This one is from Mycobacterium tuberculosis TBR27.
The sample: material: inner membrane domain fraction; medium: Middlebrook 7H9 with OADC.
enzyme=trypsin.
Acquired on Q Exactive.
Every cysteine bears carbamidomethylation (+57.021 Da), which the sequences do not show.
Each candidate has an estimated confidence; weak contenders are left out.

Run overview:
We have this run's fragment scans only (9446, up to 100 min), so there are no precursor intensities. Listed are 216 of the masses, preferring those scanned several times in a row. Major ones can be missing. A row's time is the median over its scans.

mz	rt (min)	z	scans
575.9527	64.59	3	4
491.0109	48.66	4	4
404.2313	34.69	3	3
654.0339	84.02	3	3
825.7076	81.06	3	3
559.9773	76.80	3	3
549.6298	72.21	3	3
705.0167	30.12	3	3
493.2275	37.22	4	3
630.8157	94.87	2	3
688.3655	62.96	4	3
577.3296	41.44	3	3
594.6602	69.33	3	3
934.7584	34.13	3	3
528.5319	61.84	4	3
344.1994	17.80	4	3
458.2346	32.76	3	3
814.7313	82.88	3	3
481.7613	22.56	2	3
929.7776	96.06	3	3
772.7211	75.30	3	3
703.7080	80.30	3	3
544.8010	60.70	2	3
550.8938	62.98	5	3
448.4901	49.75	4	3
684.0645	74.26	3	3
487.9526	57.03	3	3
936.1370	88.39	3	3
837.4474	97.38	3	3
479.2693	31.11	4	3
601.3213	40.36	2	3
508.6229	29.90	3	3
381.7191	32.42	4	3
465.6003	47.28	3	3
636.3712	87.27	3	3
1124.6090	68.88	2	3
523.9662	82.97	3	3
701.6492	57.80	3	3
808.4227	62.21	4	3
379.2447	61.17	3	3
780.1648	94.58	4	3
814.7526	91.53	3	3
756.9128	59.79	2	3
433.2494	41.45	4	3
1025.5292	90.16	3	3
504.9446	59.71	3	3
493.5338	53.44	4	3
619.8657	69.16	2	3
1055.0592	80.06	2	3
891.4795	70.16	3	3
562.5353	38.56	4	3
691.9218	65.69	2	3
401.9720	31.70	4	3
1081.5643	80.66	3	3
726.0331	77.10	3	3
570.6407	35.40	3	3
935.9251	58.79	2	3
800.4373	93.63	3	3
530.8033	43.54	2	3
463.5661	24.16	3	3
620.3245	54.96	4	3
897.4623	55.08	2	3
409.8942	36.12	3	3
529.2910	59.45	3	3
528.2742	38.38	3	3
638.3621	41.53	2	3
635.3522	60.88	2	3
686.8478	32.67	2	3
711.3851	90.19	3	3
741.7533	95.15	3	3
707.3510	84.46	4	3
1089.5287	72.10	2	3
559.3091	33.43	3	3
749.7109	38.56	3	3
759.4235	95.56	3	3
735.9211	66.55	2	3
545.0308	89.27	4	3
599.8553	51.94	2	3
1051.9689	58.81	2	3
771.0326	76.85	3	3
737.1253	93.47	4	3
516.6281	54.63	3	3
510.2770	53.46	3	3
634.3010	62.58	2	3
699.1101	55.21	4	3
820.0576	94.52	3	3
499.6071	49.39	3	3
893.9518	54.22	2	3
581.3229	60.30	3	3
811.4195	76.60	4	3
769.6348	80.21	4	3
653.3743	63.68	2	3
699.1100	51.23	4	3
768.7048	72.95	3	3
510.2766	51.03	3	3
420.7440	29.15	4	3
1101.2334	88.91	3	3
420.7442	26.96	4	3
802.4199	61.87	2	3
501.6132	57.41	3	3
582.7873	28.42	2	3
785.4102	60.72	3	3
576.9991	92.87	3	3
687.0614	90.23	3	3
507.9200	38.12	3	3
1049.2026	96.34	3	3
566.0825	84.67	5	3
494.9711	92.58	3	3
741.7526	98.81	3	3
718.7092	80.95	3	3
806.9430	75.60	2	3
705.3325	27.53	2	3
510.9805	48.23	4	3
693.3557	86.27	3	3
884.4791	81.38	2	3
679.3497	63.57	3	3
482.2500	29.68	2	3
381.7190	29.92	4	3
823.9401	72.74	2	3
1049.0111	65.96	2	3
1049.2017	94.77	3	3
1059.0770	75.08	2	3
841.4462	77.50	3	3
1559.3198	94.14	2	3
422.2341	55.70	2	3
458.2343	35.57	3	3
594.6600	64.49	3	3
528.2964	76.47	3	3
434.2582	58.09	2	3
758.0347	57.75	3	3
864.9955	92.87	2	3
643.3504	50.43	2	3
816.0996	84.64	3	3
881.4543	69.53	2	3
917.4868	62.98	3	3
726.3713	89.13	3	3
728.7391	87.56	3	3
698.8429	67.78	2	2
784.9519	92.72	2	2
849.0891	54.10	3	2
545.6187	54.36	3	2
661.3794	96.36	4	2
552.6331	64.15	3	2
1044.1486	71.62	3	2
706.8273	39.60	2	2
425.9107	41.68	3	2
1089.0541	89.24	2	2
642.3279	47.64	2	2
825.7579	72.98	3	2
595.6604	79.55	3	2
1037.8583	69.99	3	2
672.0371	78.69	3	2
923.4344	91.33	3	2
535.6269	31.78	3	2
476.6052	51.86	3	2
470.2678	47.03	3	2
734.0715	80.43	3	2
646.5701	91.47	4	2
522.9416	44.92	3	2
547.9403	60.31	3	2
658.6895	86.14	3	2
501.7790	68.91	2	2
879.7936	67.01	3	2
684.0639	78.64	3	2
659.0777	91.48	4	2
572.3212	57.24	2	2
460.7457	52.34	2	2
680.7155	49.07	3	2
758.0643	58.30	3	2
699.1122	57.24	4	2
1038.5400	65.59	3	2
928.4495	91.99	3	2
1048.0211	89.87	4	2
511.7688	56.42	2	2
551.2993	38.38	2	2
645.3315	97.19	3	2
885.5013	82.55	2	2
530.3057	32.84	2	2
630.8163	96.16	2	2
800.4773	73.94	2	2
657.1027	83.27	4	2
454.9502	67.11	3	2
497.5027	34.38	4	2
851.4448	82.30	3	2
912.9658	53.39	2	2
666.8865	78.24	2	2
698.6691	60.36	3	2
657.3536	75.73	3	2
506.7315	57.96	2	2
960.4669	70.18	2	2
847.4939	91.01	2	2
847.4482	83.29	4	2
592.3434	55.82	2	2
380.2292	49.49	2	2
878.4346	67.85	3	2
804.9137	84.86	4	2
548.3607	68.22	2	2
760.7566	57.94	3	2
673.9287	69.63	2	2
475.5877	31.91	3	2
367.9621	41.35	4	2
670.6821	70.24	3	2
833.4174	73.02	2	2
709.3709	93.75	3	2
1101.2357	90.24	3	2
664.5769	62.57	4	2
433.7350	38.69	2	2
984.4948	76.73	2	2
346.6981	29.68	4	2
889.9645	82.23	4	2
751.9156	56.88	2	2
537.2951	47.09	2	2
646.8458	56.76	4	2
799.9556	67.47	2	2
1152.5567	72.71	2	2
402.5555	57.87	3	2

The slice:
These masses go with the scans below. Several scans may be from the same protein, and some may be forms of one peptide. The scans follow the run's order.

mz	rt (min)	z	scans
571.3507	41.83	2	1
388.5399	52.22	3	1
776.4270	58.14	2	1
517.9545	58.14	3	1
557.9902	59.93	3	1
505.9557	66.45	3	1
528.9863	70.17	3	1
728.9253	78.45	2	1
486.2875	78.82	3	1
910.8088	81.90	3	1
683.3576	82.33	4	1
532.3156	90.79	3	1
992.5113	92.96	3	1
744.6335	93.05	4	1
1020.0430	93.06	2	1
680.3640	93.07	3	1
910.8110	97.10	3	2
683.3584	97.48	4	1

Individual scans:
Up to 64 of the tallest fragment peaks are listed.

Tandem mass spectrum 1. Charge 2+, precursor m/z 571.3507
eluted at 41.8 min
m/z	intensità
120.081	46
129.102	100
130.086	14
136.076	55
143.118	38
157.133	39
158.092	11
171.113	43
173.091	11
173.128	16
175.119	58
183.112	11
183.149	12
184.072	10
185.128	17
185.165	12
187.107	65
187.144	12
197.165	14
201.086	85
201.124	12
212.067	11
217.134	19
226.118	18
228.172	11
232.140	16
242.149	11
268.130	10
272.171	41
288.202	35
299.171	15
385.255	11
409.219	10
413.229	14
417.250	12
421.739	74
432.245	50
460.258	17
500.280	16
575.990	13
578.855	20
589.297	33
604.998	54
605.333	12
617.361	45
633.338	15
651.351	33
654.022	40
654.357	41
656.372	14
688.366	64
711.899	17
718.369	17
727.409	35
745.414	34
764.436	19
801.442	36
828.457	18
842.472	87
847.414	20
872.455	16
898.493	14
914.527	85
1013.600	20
Proposed sequence: KVLLVEVEGR
Posterior probability: 0.99
Could also be: none found
Peak labels: 914.527 y8, 688.366 y6, 175.119 y1, 801.442 y7, 589.297 y5, 1013.600 y9, 460.258 y4, 232.140 y2, 158.092 y1-NH3, 228.172 b2

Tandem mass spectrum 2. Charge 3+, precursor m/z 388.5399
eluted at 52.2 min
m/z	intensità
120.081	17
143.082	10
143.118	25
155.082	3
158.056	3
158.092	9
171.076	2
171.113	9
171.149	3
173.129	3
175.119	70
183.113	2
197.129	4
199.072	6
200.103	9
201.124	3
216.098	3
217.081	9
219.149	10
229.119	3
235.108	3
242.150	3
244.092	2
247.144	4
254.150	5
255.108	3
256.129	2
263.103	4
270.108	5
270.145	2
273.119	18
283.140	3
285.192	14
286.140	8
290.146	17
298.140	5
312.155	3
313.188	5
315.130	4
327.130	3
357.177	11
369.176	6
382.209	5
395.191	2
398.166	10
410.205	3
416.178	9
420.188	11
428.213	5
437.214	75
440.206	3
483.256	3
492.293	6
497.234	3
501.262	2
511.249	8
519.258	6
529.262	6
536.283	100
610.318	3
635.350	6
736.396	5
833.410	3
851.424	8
Proposed sequence: AAGIDTVVFDR
Posterior probability: 0.99
Could also be: none found
Peak labels: 536.283 y4, 437.214 y3, 175.119 y1, 143.118 GI-CO internal, 273.119 y2-NH3, 120.081 imm(F), 290.146 y2, 285.192 a4, 420.188 y3-NH3, 357.177 AGID internal, 219.149 VF-CO internal, 143.082 b2, 171.113 GI internal, 200.103 b3, 217.081 DT internal, 158.092 y1-NH3, 286.140 GID internal, 851.424 y7, 635.350 y5, 199.072 DT-H2O internal, 529.262 b6, 519.258 y4-NH3, 428.213 b5, 313.188 b4, 736.396 y6, 263.103 FD internal, 247.144 VF internal, 235.108 FD-CO internal, 173.129 TV-CO internal, 833.410 y7-H2O, 242.150 AGI internal, 610.318 b7-H2O, 410.205 b5-H2O, 229.119 ID internal, 201.124 TV internal, 501.262 a6, 183.113 TV-H2O internal

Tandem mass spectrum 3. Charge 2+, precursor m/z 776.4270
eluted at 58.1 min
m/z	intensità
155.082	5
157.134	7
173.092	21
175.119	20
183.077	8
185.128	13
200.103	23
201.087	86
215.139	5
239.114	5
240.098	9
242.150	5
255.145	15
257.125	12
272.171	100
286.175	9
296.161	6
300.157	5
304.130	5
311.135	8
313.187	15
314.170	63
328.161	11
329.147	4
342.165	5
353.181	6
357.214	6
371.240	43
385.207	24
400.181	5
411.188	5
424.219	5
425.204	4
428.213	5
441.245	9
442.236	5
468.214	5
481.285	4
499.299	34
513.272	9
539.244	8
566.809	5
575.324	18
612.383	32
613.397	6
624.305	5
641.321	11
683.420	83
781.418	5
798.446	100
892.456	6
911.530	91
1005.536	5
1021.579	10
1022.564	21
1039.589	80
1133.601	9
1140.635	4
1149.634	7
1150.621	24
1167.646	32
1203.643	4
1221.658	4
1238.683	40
Proposed sequence: AEIAQQLDALQVPR
Posterior probability: 0.99
Could also be: none found
Peak labels: 272.171 y2, 798.446 y7, 911.530 y8, 201.087 b2, 683.420 y6, 1039.589 y9, 314.170 b3, 371.240 y3, 1238.683 y11, 499.299 y4, 1167.646 y10, 612.383 y5, 385.207 b4, 1150.621 y10-NH3, 200.103 AQ internal, 173.092 a2, 1022.564 y9-NH3, 175.119 y1, 575.324 y10-H2O²⁺, 313.187 IAQ internal, 255.145 y2-NH3, 185.128 IA internal, 257.125 QQ internal, 328.161 AQQ internal, 641.321 b6, 1021.579 y9-H2O, 513.272 b5, 441.245 IAQQ internal, 286.175 a3, 183.077 b2-H2O, 1149.634 y10-H2O, 157.134 IA-CO internal, 613.397 y5 iso1, 357.214 a4, 296.161 b3-H2O, 242.150 QL internal, 781.418 y7-NH3, 428.213 QLDA internal, 442.236 EIAQ internal, 300.157 LDA internal, 1221.658 y11-NH3, 481.285 y4-H2O

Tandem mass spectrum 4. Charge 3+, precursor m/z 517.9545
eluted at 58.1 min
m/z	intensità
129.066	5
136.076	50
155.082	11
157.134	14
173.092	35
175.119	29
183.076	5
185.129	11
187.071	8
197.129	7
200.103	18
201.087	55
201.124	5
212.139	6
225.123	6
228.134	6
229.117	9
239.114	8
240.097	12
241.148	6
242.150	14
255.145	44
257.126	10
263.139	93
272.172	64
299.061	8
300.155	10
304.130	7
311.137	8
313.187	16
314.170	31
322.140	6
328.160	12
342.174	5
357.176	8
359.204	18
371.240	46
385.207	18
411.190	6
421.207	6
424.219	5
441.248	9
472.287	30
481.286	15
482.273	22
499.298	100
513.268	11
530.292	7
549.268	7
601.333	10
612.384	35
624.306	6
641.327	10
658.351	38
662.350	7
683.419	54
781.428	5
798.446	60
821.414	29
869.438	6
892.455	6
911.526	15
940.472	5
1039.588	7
The same neutral mass as scan 3, in a different charge state and at about the same time. Shared peaks include that scan's y2, y3, y4, y5, y6, y7, y8 and y9.
Proposed sequence: AEIAQQLDALQVPR
Posterior probability: 0.99
Could also be: none found
Peak labels: 499.298 y4, 272.172 y2, 798.446 y7, 201.087 b2, 683.419 y6, 371.240 y3, 255.145 y2-NH3, 173.092 a2, 612.384 y5, 314.170 b3, 175.119 y1, 482.273 y4-NH3, 385.207 b4, 200.103 AQ internal, 313.187 IAQ internal, 481.286 y4-H2O, 911.526 y8, 242.150 QL internal, 157.134 IA-CO internal, 328.160 AQQ internal, 513.268 b5, 185.129 IA internal, 641.327 b6, 257.126 QQ internal, 300.155 LDA internal, 441.248 IAQQ internal, 229.117 LD internal, 187.071 DA internal, 357.176 QLD internal, 197.129 VP internal, 1039.588 y9, 869.438 b8, 228.134 QV internal, 940.472 b9, 183.076 b2-H2O, 201.124 LD-CO internal

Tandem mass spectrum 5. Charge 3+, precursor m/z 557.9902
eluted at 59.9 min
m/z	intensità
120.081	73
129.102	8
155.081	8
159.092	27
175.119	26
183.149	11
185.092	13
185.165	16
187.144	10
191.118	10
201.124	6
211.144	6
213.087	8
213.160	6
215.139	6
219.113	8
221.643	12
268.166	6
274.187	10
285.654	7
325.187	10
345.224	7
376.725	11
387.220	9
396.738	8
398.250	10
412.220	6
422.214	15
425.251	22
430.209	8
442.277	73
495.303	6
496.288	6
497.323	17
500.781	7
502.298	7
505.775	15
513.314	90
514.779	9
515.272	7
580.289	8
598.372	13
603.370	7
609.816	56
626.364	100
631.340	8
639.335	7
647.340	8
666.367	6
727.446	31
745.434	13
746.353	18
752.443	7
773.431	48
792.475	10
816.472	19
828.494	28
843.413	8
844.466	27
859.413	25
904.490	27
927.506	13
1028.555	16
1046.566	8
Proposed sequence: RIGAVEFATTIAPGLR
Posterior probability: 0.99
Could also be: none found
Peak labels: 626.364 b6, 513.314 y5, 442.277 y4, 120.081 imm(F), 773.431 b7, 727.446 y7, 828.494 y8, 844.466 b8, 175.119 y1, 425.251 y4-NH3, 816.472 a8, 497.323 b5, 1028.555 b10-H2O, 745.434 a7, 598.372 a6, 927.506 b9-H2O, 221.643 y4²⁺, 398.250 b4, 187.144 TI-CO internal, 191.118 b4-NH3²⁺, 387.220 b7²⁺, 514.779 b10-H2O²⁺, 1046.566 b10, 155.081 PG internal, 219.113 FA internal, 345.224 y3, 515.272 b10-NH3²⁺, 496.288 y5-NH3, 215.139 TI internal, 268.166 PGL internal

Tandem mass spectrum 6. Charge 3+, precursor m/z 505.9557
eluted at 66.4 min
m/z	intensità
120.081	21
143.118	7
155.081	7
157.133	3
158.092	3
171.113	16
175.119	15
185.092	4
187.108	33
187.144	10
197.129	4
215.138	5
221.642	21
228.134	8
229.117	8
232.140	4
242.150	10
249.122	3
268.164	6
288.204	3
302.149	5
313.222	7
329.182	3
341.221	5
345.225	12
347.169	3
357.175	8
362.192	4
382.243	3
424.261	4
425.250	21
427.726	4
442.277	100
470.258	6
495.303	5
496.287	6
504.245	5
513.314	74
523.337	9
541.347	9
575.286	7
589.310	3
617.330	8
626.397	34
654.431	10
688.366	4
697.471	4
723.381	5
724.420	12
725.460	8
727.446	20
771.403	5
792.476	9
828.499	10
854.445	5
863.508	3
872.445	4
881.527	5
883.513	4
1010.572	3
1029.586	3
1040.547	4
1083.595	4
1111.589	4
Relative to scan 5, the neutral mass is about 156.10 Da lighter. The peaks in common include scan 5's y1, y3, y4, y4²⁺, y5, y7 and y8. Shifted by that mass: that scan's b4 to 242.150 (b3 here), b5 to 341.221 (b4 here), b6 to 470.258 (b5 here), b7 to 617.330 (b6 here), b8 to 688.366 (b7 here).
Proposed sequence: IGAVEFATTIAPGLR
Posterior probability: 0.99
Could also be: none found
Peak labels: 442.277 y4, 513.314 y5, 626.397 y6, 425.250 y4-NH3, 120.081 imm(F), 221.642 y4²⁺, 727.446 y7, 171.113 b2, 175.119 y1, 345.225 y3, 242.150 b3, 187.144 TI-CO internal, 828.499 y8, 617.330 b6, 229.117 VE internal, 228.134 GAV internal, 357.175 GAVE internal, 143.118 a2, 313.222 a4, 155.081 PG internal, 470.258 b5, 496.287 y5-NH3, 268.164 PGL internal, 215.138 TI internal, 881.527 y9-H2O, 771.403 b8-H2O, 341.221 b4, 197.129 TI-H2O internal, 872.445 b9-H2O, 688.366 b7, 424.261 y4-H2O, 158.092 y1-NH3, 288.204 y2

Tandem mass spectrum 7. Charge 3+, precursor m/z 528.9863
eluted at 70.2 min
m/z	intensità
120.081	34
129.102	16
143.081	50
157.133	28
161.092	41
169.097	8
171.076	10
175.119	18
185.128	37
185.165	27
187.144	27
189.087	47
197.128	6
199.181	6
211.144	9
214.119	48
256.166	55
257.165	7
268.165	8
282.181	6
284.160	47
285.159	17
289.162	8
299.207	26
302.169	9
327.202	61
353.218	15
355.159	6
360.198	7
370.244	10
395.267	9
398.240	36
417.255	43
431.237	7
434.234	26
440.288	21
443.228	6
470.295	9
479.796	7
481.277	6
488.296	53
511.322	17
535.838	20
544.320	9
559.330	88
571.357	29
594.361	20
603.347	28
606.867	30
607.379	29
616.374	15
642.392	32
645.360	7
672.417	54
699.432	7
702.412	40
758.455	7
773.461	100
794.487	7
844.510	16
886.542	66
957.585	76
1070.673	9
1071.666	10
Proposed sequence: STIAAALALTLAAGGRK
Posterior probability: 0.99
Could also be: none found
Peak labels: 773.461 y8, 559.330 y6, 957.585 y10, 886.542 y9, 327.202 IAAA internal, 256.166 IAA internal, 672.417 y7, 488.296 y5, 143.081 AA internal, 214.119 AAA internal, 189.087 b2, 284.160 b3-H2O, 417.255 y4, 161.092 a2, 185.128 IA internal, 642.392 y14²⁺, 606.867 y13²⁺, 571.357 y12²⁺, 607.379 y13²⁺ iso1, 157.133 IA-CO internal, 535.838 y11²⁺, 285.159 b3-H2O iso1, 129.102 y1-H2O, 171.076 b2-H2O, 1071.666 y11 iso1, 302.169 b3, 470.295 y10-H2O²⁺, 1070.673 y11, 794.487 b9-H2O, 257.165 IAA internal iso1

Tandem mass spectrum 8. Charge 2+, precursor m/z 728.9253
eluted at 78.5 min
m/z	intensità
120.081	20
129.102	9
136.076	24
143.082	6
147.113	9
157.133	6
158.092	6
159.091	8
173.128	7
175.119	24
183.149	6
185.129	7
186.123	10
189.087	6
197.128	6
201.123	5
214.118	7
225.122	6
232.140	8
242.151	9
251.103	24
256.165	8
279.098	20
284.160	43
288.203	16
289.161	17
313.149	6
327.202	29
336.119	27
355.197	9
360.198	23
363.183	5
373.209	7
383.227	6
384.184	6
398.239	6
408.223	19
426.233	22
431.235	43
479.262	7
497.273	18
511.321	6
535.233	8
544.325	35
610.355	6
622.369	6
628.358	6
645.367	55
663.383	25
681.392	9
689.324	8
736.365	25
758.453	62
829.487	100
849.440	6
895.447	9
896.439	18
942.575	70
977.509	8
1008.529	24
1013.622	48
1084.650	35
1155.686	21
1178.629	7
Relative to scan 7, the neutral mass is about 128.10 Da lighter. Shared peaks include that scan's b2. Moved by the same mass: scan 7's y4 to 289.161 (y3 here), y5 to 360.198 (y4 here), y6 to 431.235 (y5 here), y7 to 544.325 (y6 here), y8 to 645.367 (y7 here).
Proposed sequence: STIAAALALTLAAGGR
Posterior probability: 0.99
Could also be: none found
Peak labels: 829.487 y9, 942.575 y10, 758.453 y8, 645.367 y7, 1013.622 y11, 431.235 y5, 284.160 b3-H2O, 544.325 y6, 1084.650 y12, 327.202 IAAA internal, 175.119 y1, 360.198 y4, 426.233 b5-H2O, 1155.686 y13, 497.273 b6-H2O, 289.161 y3, 355.197 b4-H2O, 681.392 b8-H2O, 232.140 y2, 256.165 IAA internal, 214.118 AAA internal, 373.209 b4, 185.129 IA internal, 157.133 IA-CO internal, 610.355 b7-H2O, 158.092 y1-NH3, 628.358 b7, 143.082 AA internal, 189.087 b2

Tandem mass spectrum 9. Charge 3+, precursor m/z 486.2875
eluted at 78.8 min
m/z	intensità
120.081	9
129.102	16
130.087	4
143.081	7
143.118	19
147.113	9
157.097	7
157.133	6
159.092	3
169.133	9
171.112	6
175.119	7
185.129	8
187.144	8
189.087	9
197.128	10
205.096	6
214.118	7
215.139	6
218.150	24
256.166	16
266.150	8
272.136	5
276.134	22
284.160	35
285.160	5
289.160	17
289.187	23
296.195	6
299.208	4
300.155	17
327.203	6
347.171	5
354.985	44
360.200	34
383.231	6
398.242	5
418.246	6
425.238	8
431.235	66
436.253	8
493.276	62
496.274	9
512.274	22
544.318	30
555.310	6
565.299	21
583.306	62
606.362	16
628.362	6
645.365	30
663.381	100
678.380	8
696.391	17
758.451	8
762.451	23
Same neutral mass as scan 8, in a different charge state and at about the same time. The peaks in common include scan 8's b7, y1, y3, y4, y5, y6, y7 and y8.
Proposed sequence: STIAAALALTLAAGGR
Posterior probability: 0.99
Could also be: none found
Peak labels: 431.235 y5, 284.160 b3-H2O, 360.200 y4, 645.365 y7, 544.318 y6, 289.160 y3, 256.166 IAA internal, 189.087 b2, 758.451 y8, 214.118 AAA internal, 175.119 y1, 628.362 b7, 327.203 IAAA internal, 285.160 b3-H2O iso1, 272.136 y3-NH3

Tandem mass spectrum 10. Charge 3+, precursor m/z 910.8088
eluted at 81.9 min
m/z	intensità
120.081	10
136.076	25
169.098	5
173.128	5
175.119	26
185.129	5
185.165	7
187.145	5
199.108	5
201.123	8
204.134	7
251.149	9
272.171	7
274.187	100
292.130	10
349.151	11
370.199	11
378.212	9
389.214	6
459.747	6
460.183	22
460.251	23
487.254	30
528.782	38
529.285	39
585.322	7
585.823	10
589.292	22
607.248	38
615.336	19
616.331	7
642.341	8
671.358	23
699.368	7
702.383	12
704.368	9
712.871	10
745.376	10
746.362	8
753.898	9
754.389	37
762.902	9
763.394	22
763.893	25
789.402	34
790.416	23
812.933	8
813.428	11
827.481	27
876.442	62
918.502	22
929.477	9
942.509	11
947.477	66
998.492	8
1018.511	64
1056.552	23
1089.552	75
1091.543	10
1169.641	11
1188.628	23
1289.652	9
Proposed sequence: HIHVQLVNDLNGTTVAAASSIEADVR
Posterior probability: 0.99
Could also be: none found
Peak labels: 274.187 y2, 1089.552 y11, 947.477 y9, 1018.511 y10, 876.442 y8, 529.285 b9²⁺ iso1, 528.782 b9²⁺, 789.402 y7, 827.481 b7, 175.119 y1, 763.893 b14-NH3²⁺ iso1, 1056.552 b9, 460.251 y4, 1188.628 y12, 790.416 y7 iso1, 589.292 y5, 763.394 b14-NH3²⁺, 615.336 b5, 702.383 y6, 813.428 b15-NH3²⁺ iso1, 1169.641 b10, 370.199 b3-H2O, 712.871 b13-NH3²⁺, 585.823 b10²⁺ iso1, 1289.652 y13, 929.477 y9-H2O, 251.149 b2, 762.902 b14-H2O²⁺, 812.933 b15-NH3²⁺, 642.341 b11²⁺, 201.123 TV internal, 585.322 b10²⁺, 616.331 b5 iso1, 389.214 y3, 173.128 TV-CO internal

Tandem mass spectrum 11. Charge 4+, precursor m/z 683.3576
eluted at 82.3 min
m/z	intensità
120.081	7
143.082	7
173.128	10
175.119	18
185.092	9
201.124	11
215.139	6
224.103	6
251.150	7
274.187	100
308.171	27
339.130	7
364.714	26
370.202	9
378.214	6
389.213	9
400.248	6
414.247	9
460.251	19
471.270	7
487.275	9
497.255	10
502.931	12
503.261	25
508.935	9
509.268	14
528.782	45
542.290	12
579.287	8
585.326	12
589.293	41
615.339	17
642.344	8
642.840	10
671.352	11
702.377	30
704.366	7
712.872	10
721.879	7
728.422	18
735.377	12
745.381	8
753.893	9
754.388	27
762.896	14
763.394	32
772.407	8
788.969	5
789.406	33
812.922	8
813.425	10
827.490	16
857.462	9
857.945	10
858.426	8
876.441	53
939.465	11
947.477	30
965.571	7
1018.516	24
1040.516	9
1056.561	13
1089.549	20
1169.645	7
Same neutral mass as scan 10, at another charge and at about the same time. The peaks in common include that scan's y4, y5, y6, y7, y8, y9, y10 and y11.
Proposed sequence: HIHVQLVNDLNGTTVAAASSIEADVR
Posterior probability: 0.99
Could also be: none found
Peak labels: 274.187 y2, 876.441 y8, 528.782 b9²⁺, 589.293 y5, 789.406 y7, 763.394 b14-NH3²⁺, 702.377 y6, 947.477 y9, 308.171 b5²⁺, 364.714 b6²⁺, 1018.516 y10, 1089.549 y11, 460.251 y4, 728.422 b6, 175.119 y1, 615.339 b5, 827.490 b7, 762.896 b14-H2O²⁺, 1056.561 b9, 585.326 b10²⁺, 201.124 TV internal, 173.128 TV-CO internal, 712.872 b13-NH3²⁺, 813.425 b15-NH3²⁺ iso1, 642.840 b11²⁺ iso1, 389.213 y3, 414.247 b7²⁺, 370.202 b3-H2O, 487.275 b4, 642.344 b11²⁺, 858.426 y8-H2O, 812.922 b15-NH3²⁺, 251.150 b2, 1169.645 b10, 471.270 b8²⁺, 143.082 AA internal

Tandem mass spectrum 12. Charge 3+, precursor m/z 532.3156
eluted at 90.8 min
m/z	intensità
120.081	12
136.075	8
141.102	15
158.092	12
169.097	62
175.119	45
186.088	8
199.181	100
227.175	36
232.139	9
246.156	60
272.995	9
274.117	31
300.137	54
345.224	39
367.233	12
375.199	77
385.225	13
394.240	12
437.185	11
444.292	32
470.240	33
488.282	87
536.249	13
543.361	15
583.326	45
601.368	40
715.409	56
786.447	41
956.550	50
Proposed sequence: IIPAMLGLANLIEAR
Posterior probability: 0.99
Could also be: none found
Peak labels: 199.181 a2, 488.282 y4, 375.199 y3, 169.097 PA internal, 246.156 y2, 715.409 y6, 300.137 PAM internal, 956.550 y9, 583.326 PAMLGL internal, 175.119 y1, 786.447 y7, 601.368 y5, 227.175 b2, 470.240 PAMLG internal, 141.102 PA-CO internal, 158.092 y1-NH3, 186.088 AN internal
Further peaks fit a co-eluting peptide: SWYVIDATDVVLGR/3 at m/z 531.95, with 232.139 y2, 274.117 b2, 345.224 y3, 437.185 b3, 444.292 y4, 536.249 b4, 543.361 y5

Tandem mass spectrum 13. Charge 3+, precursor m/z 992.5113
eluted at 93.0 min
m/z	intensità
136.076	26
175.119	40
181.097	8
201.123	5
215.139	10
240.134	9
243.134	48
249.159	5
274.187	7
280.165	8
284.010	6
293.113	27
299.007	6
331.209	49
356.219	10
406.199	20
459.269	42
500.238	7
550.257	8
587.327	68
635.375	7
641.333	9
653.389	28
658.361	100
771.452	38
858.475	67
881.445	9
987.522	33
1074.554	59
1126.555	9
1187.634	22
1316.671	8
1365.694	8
Proposed sequence: LELPTVSDGVDLGSLYELSESLAQQGVR
Posterior probability: 0.99
Could also be: none found
Peak labels: 658.361 y6, 587.327 y5, 858.475 y8, 1074.554 y10, 331.209 y3, 243.134 b2, 459.269 y4, 175.119 y1, 771.452 y7, 987.522 y9, 653.389 b6, 293.113 YE internal, 136.076 imm(Y), 1187.634 y11, 406.199 LYE internal, 215.139 a2, 356.219 b3, 1126.555 b11, 641.333 y6-NH3, 1365.694 b14-H2O, 1316.671 y12, 274.187 y2, 500.238 PTVSD internal, 635.375 b6-H2O, 201.123 TV internal

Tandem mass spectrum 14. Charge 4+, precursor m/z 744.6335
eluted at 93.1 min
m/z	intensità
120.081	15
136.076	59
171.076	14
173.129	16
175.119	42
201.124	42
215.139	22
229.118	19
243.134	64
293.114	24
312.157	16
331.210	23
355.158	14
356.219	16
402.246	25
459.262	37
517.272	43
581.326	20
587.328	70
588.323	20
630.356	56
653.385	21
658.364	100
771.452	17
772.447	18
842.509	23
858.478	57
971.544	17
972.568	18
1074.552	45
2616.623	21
Same neutral mass as scan 13, at another charge and at about the same time. The peaks in common include scan 13's y1, y3, y4, y5, y6, y7, y8 and y10.
Proposed sequence: LELPTVSDGVDLGSLYELSESLAQQGVR
Posterior probability: 0.90
Could also be: none found
Peak labels: 658.364 y6, 587.328 y5, 243.134 b2, 136.076 imm(Y), 858.478 y8, 1074.552 y10, 175.119 y1, 201.124 TV internal, 459.262 y4, 293.114 YE internal, 331.210 y3, 215.139 a2, 653.385 b6, 588.323 y5 iso1, 229.118 DL internal, 771.452 y7, 173.129 TV-CO internal, 356.219 b3

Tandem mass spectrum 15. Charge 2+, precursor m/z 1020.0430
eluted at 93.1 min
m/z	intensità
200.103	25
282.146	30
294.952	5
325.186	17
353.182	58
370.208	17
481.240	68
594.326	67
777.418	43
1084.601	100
Proposed sequence: [Gln->pyro-Glu]-QGIAQLFDVPPLPYQELK
Posterior probability: 0.90
Could also be: none found
Peak labels: 1084.601 y9, 481.240 b5, 594.326 b6, 353.182 b4, 777.418 y6, 282.146 b3, 200.103 AQ internal, 370.208 GIAQ internal, 325.186 a4

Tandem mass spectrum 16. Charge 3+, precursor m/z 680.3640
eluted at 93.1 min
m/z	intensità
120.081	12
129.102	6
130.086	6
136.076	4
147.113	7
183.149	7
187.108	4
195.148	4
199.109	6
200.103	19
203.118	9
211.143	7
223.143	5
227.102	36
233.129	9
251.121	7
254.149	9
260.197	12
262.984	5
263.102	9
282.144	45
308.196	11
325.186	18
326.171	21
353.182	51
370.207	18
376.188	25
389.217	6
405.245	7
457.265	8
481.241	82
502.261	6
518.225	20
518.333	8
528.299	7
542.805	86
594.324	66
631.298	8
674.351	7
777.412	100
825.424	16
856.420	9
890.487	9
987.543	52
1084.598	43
The same neutral mass as scan 15, at another charge and at about the same time. Recurring here: scan 15's b3, b4, b5, b6, y6 and y9.
Proposed sequence: [Gln->pyro-Glu]-QGIAQLFDVPPLPYQELK
Posterior probability: 0.99
Could also be: none found
Peak labels: 777.412 y6, 542.805 y9²⁺, 481.241 b5, 594.324 b6, 987.543 y8, 353.182 b4, 282.144 b3, 1084.598 y9, 376.188 LFD internal, 518.225 PYQE internal, 200.103 AQ internal, 370.207 GIAQ internal, 325.186 a4, 260.197 y2, 120.081 imm(F), 308.196 PPL internal, 856.420 b8, 263.102 FD internal, 254.149 a3, 147.113 y1, 211.143 PL internal, 183.149 PL-CO internal, 405.245 PPLP internal, 130.086 y1-NH3, 502.261 LPYQ internal, 129.102 y1-H2O, 389.217 QLF internal, 136.076 imm(Y)

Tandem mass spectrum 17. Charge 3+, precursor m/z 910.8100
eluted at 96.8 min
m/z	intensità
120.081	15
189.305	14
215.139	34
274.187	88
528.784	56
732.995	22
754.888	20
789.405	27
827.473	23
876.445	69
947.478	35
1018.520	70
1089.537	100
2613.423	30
Same precursor as scan 10, but 15 min later. Shared peaks include that scan's b7, b9²⁺, y2, y7, y8, y9, y10 and y11.
Proposed sequence: HIHVQLVNDLNGTTVAAASSIEADVR
Posterior probability: 0.90
Could also be: none found
Peak labels: 1089.537 y11, 274.187 y2, 1018.520 y10, 876.445 y8, 528.784 b9²⁺, 947.478 y9, 789.405 y7, 827.473 b7

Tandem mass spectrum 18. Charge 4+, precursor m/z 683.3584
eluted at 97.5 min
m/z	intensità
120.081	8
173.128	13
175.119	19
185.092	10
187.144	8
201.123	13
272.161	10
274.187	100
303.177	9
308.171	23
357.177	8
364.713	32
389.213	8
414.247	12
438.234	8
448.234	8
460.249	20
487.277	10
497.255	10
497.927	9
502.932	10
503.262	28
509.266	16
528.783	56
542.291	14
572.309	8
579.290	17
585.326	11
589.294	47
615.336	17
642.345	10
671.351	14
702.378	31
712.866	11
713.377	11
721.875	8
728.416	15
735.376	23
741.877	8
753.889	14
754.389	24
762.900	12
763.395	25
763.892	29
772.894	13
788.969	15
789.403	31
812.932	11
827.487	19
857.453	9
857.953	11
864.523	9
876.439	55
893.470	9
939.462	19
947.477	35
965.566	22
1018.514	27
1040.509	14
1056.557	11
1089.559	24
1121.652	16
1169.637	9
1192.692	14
Same neutral mass as scan 10, in a different charge state, but 16 min later. The peaks in common include scan 10's y4, y5, y6, y7, y8, y9, y10 and y11.
Proposed sequence: HIHVQLVNDLNGTTVAAASSIEADVR
Posterior probability: 0.99
Could also be: none found
Peak labels: 274.187 y2, 528.783 b9²⁺, 876.439 y8, 589.294 y5, 947.477 y9, 364.713 b6²⁺, 789.403 y7, 702.378 y6, 763.892 b14-NH3²⁺ iso1, 1018.514 y10, 763.395 b14-NH3²⁺, 1089.559 y11, 308.171 b5²⁺, 460.249 y4, 175.119 y1, 827.487 b7, 615.336 b5, 728.416 b6, 173.128 TV-CO internal, 201.123 TV internal, 414.247 b7²⁺, 762.900 b14-H2O²⁺, 713.377 b13-NH3²⁺ iso1, 812.932 b15-NH3²⁺, 1056.557 b9, 585.326 b10²⁺, 712.866 b13-NH3²⁺, 272.161 TVA internal, 642.345 b11²⁺, 487.277 b4, 1169.637 b10, 389.213 y3

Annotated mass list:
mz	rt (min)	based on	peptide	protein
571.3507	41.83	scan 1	KVLLVEVEGR	bagA
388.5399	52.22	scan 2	AAGIDTVVFDR	rplR
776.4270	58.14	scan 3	AEIAQQLDALQVPR	bagA
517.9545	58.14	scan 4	AEIAQQLDALQVPR	bagA
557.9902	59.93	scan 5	RIGAVEFATTIAPGLR	bagA
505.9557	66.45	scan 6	IGAVEFATTIAPGLR	bagA
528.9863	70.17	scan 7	STIAAALALTLAAGGRK	bagA
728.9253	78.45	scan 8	STIAAALALTLAAGGR	bagA
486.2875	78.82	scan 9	STIAAALALTLAAGGR	bagA
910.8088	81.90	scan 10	HIHVQLVNDLNGTTVAAASSIEADVR	rplR
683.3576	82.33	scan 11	HIHVQLVNDLNGTTVAAASSIEADVR	rplR
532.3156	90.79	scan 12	IIPAMLGLANLIEAR	eccC3
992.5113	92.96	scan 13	LELPTVSDGVDLGSLYELSESLAQQGVR	bagA
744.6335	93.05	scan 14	LELPTVSDGVDLGSLYELSESLAQQGVR	bagA
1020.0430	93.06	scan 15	[Gln->pyro-Glu]-QGIAQLFDVPPLPYQELK	bagA
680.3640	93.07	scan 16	[Gln->pyro-Glu]-QGIAQLFDVPPLPYQELK	bagA
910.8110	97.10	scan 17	HIHVQLVNDLNGTTVAAASSIEADVR	rplR
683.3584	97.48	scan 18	HIHVQLVNDLNGTTVAAASSIEADVR	rplR

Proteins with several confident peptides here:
- Scans 1, 3, 4, 5, 6, 7, 8, 9, 13, 14, 15 and 16: 8 peptides of ATPase BagA (bagA, P9WKX5). These scans cover residues 35-78, 118-133 and 299-340 of its 340 residues.
- Scans 2, 10, 11, 17 and 18: 2 peptides of Large ribosomal subunit protein uL18 (rplR, P9WHD1). These scans cover residues 41-66 and 89-99 of its 122 residues.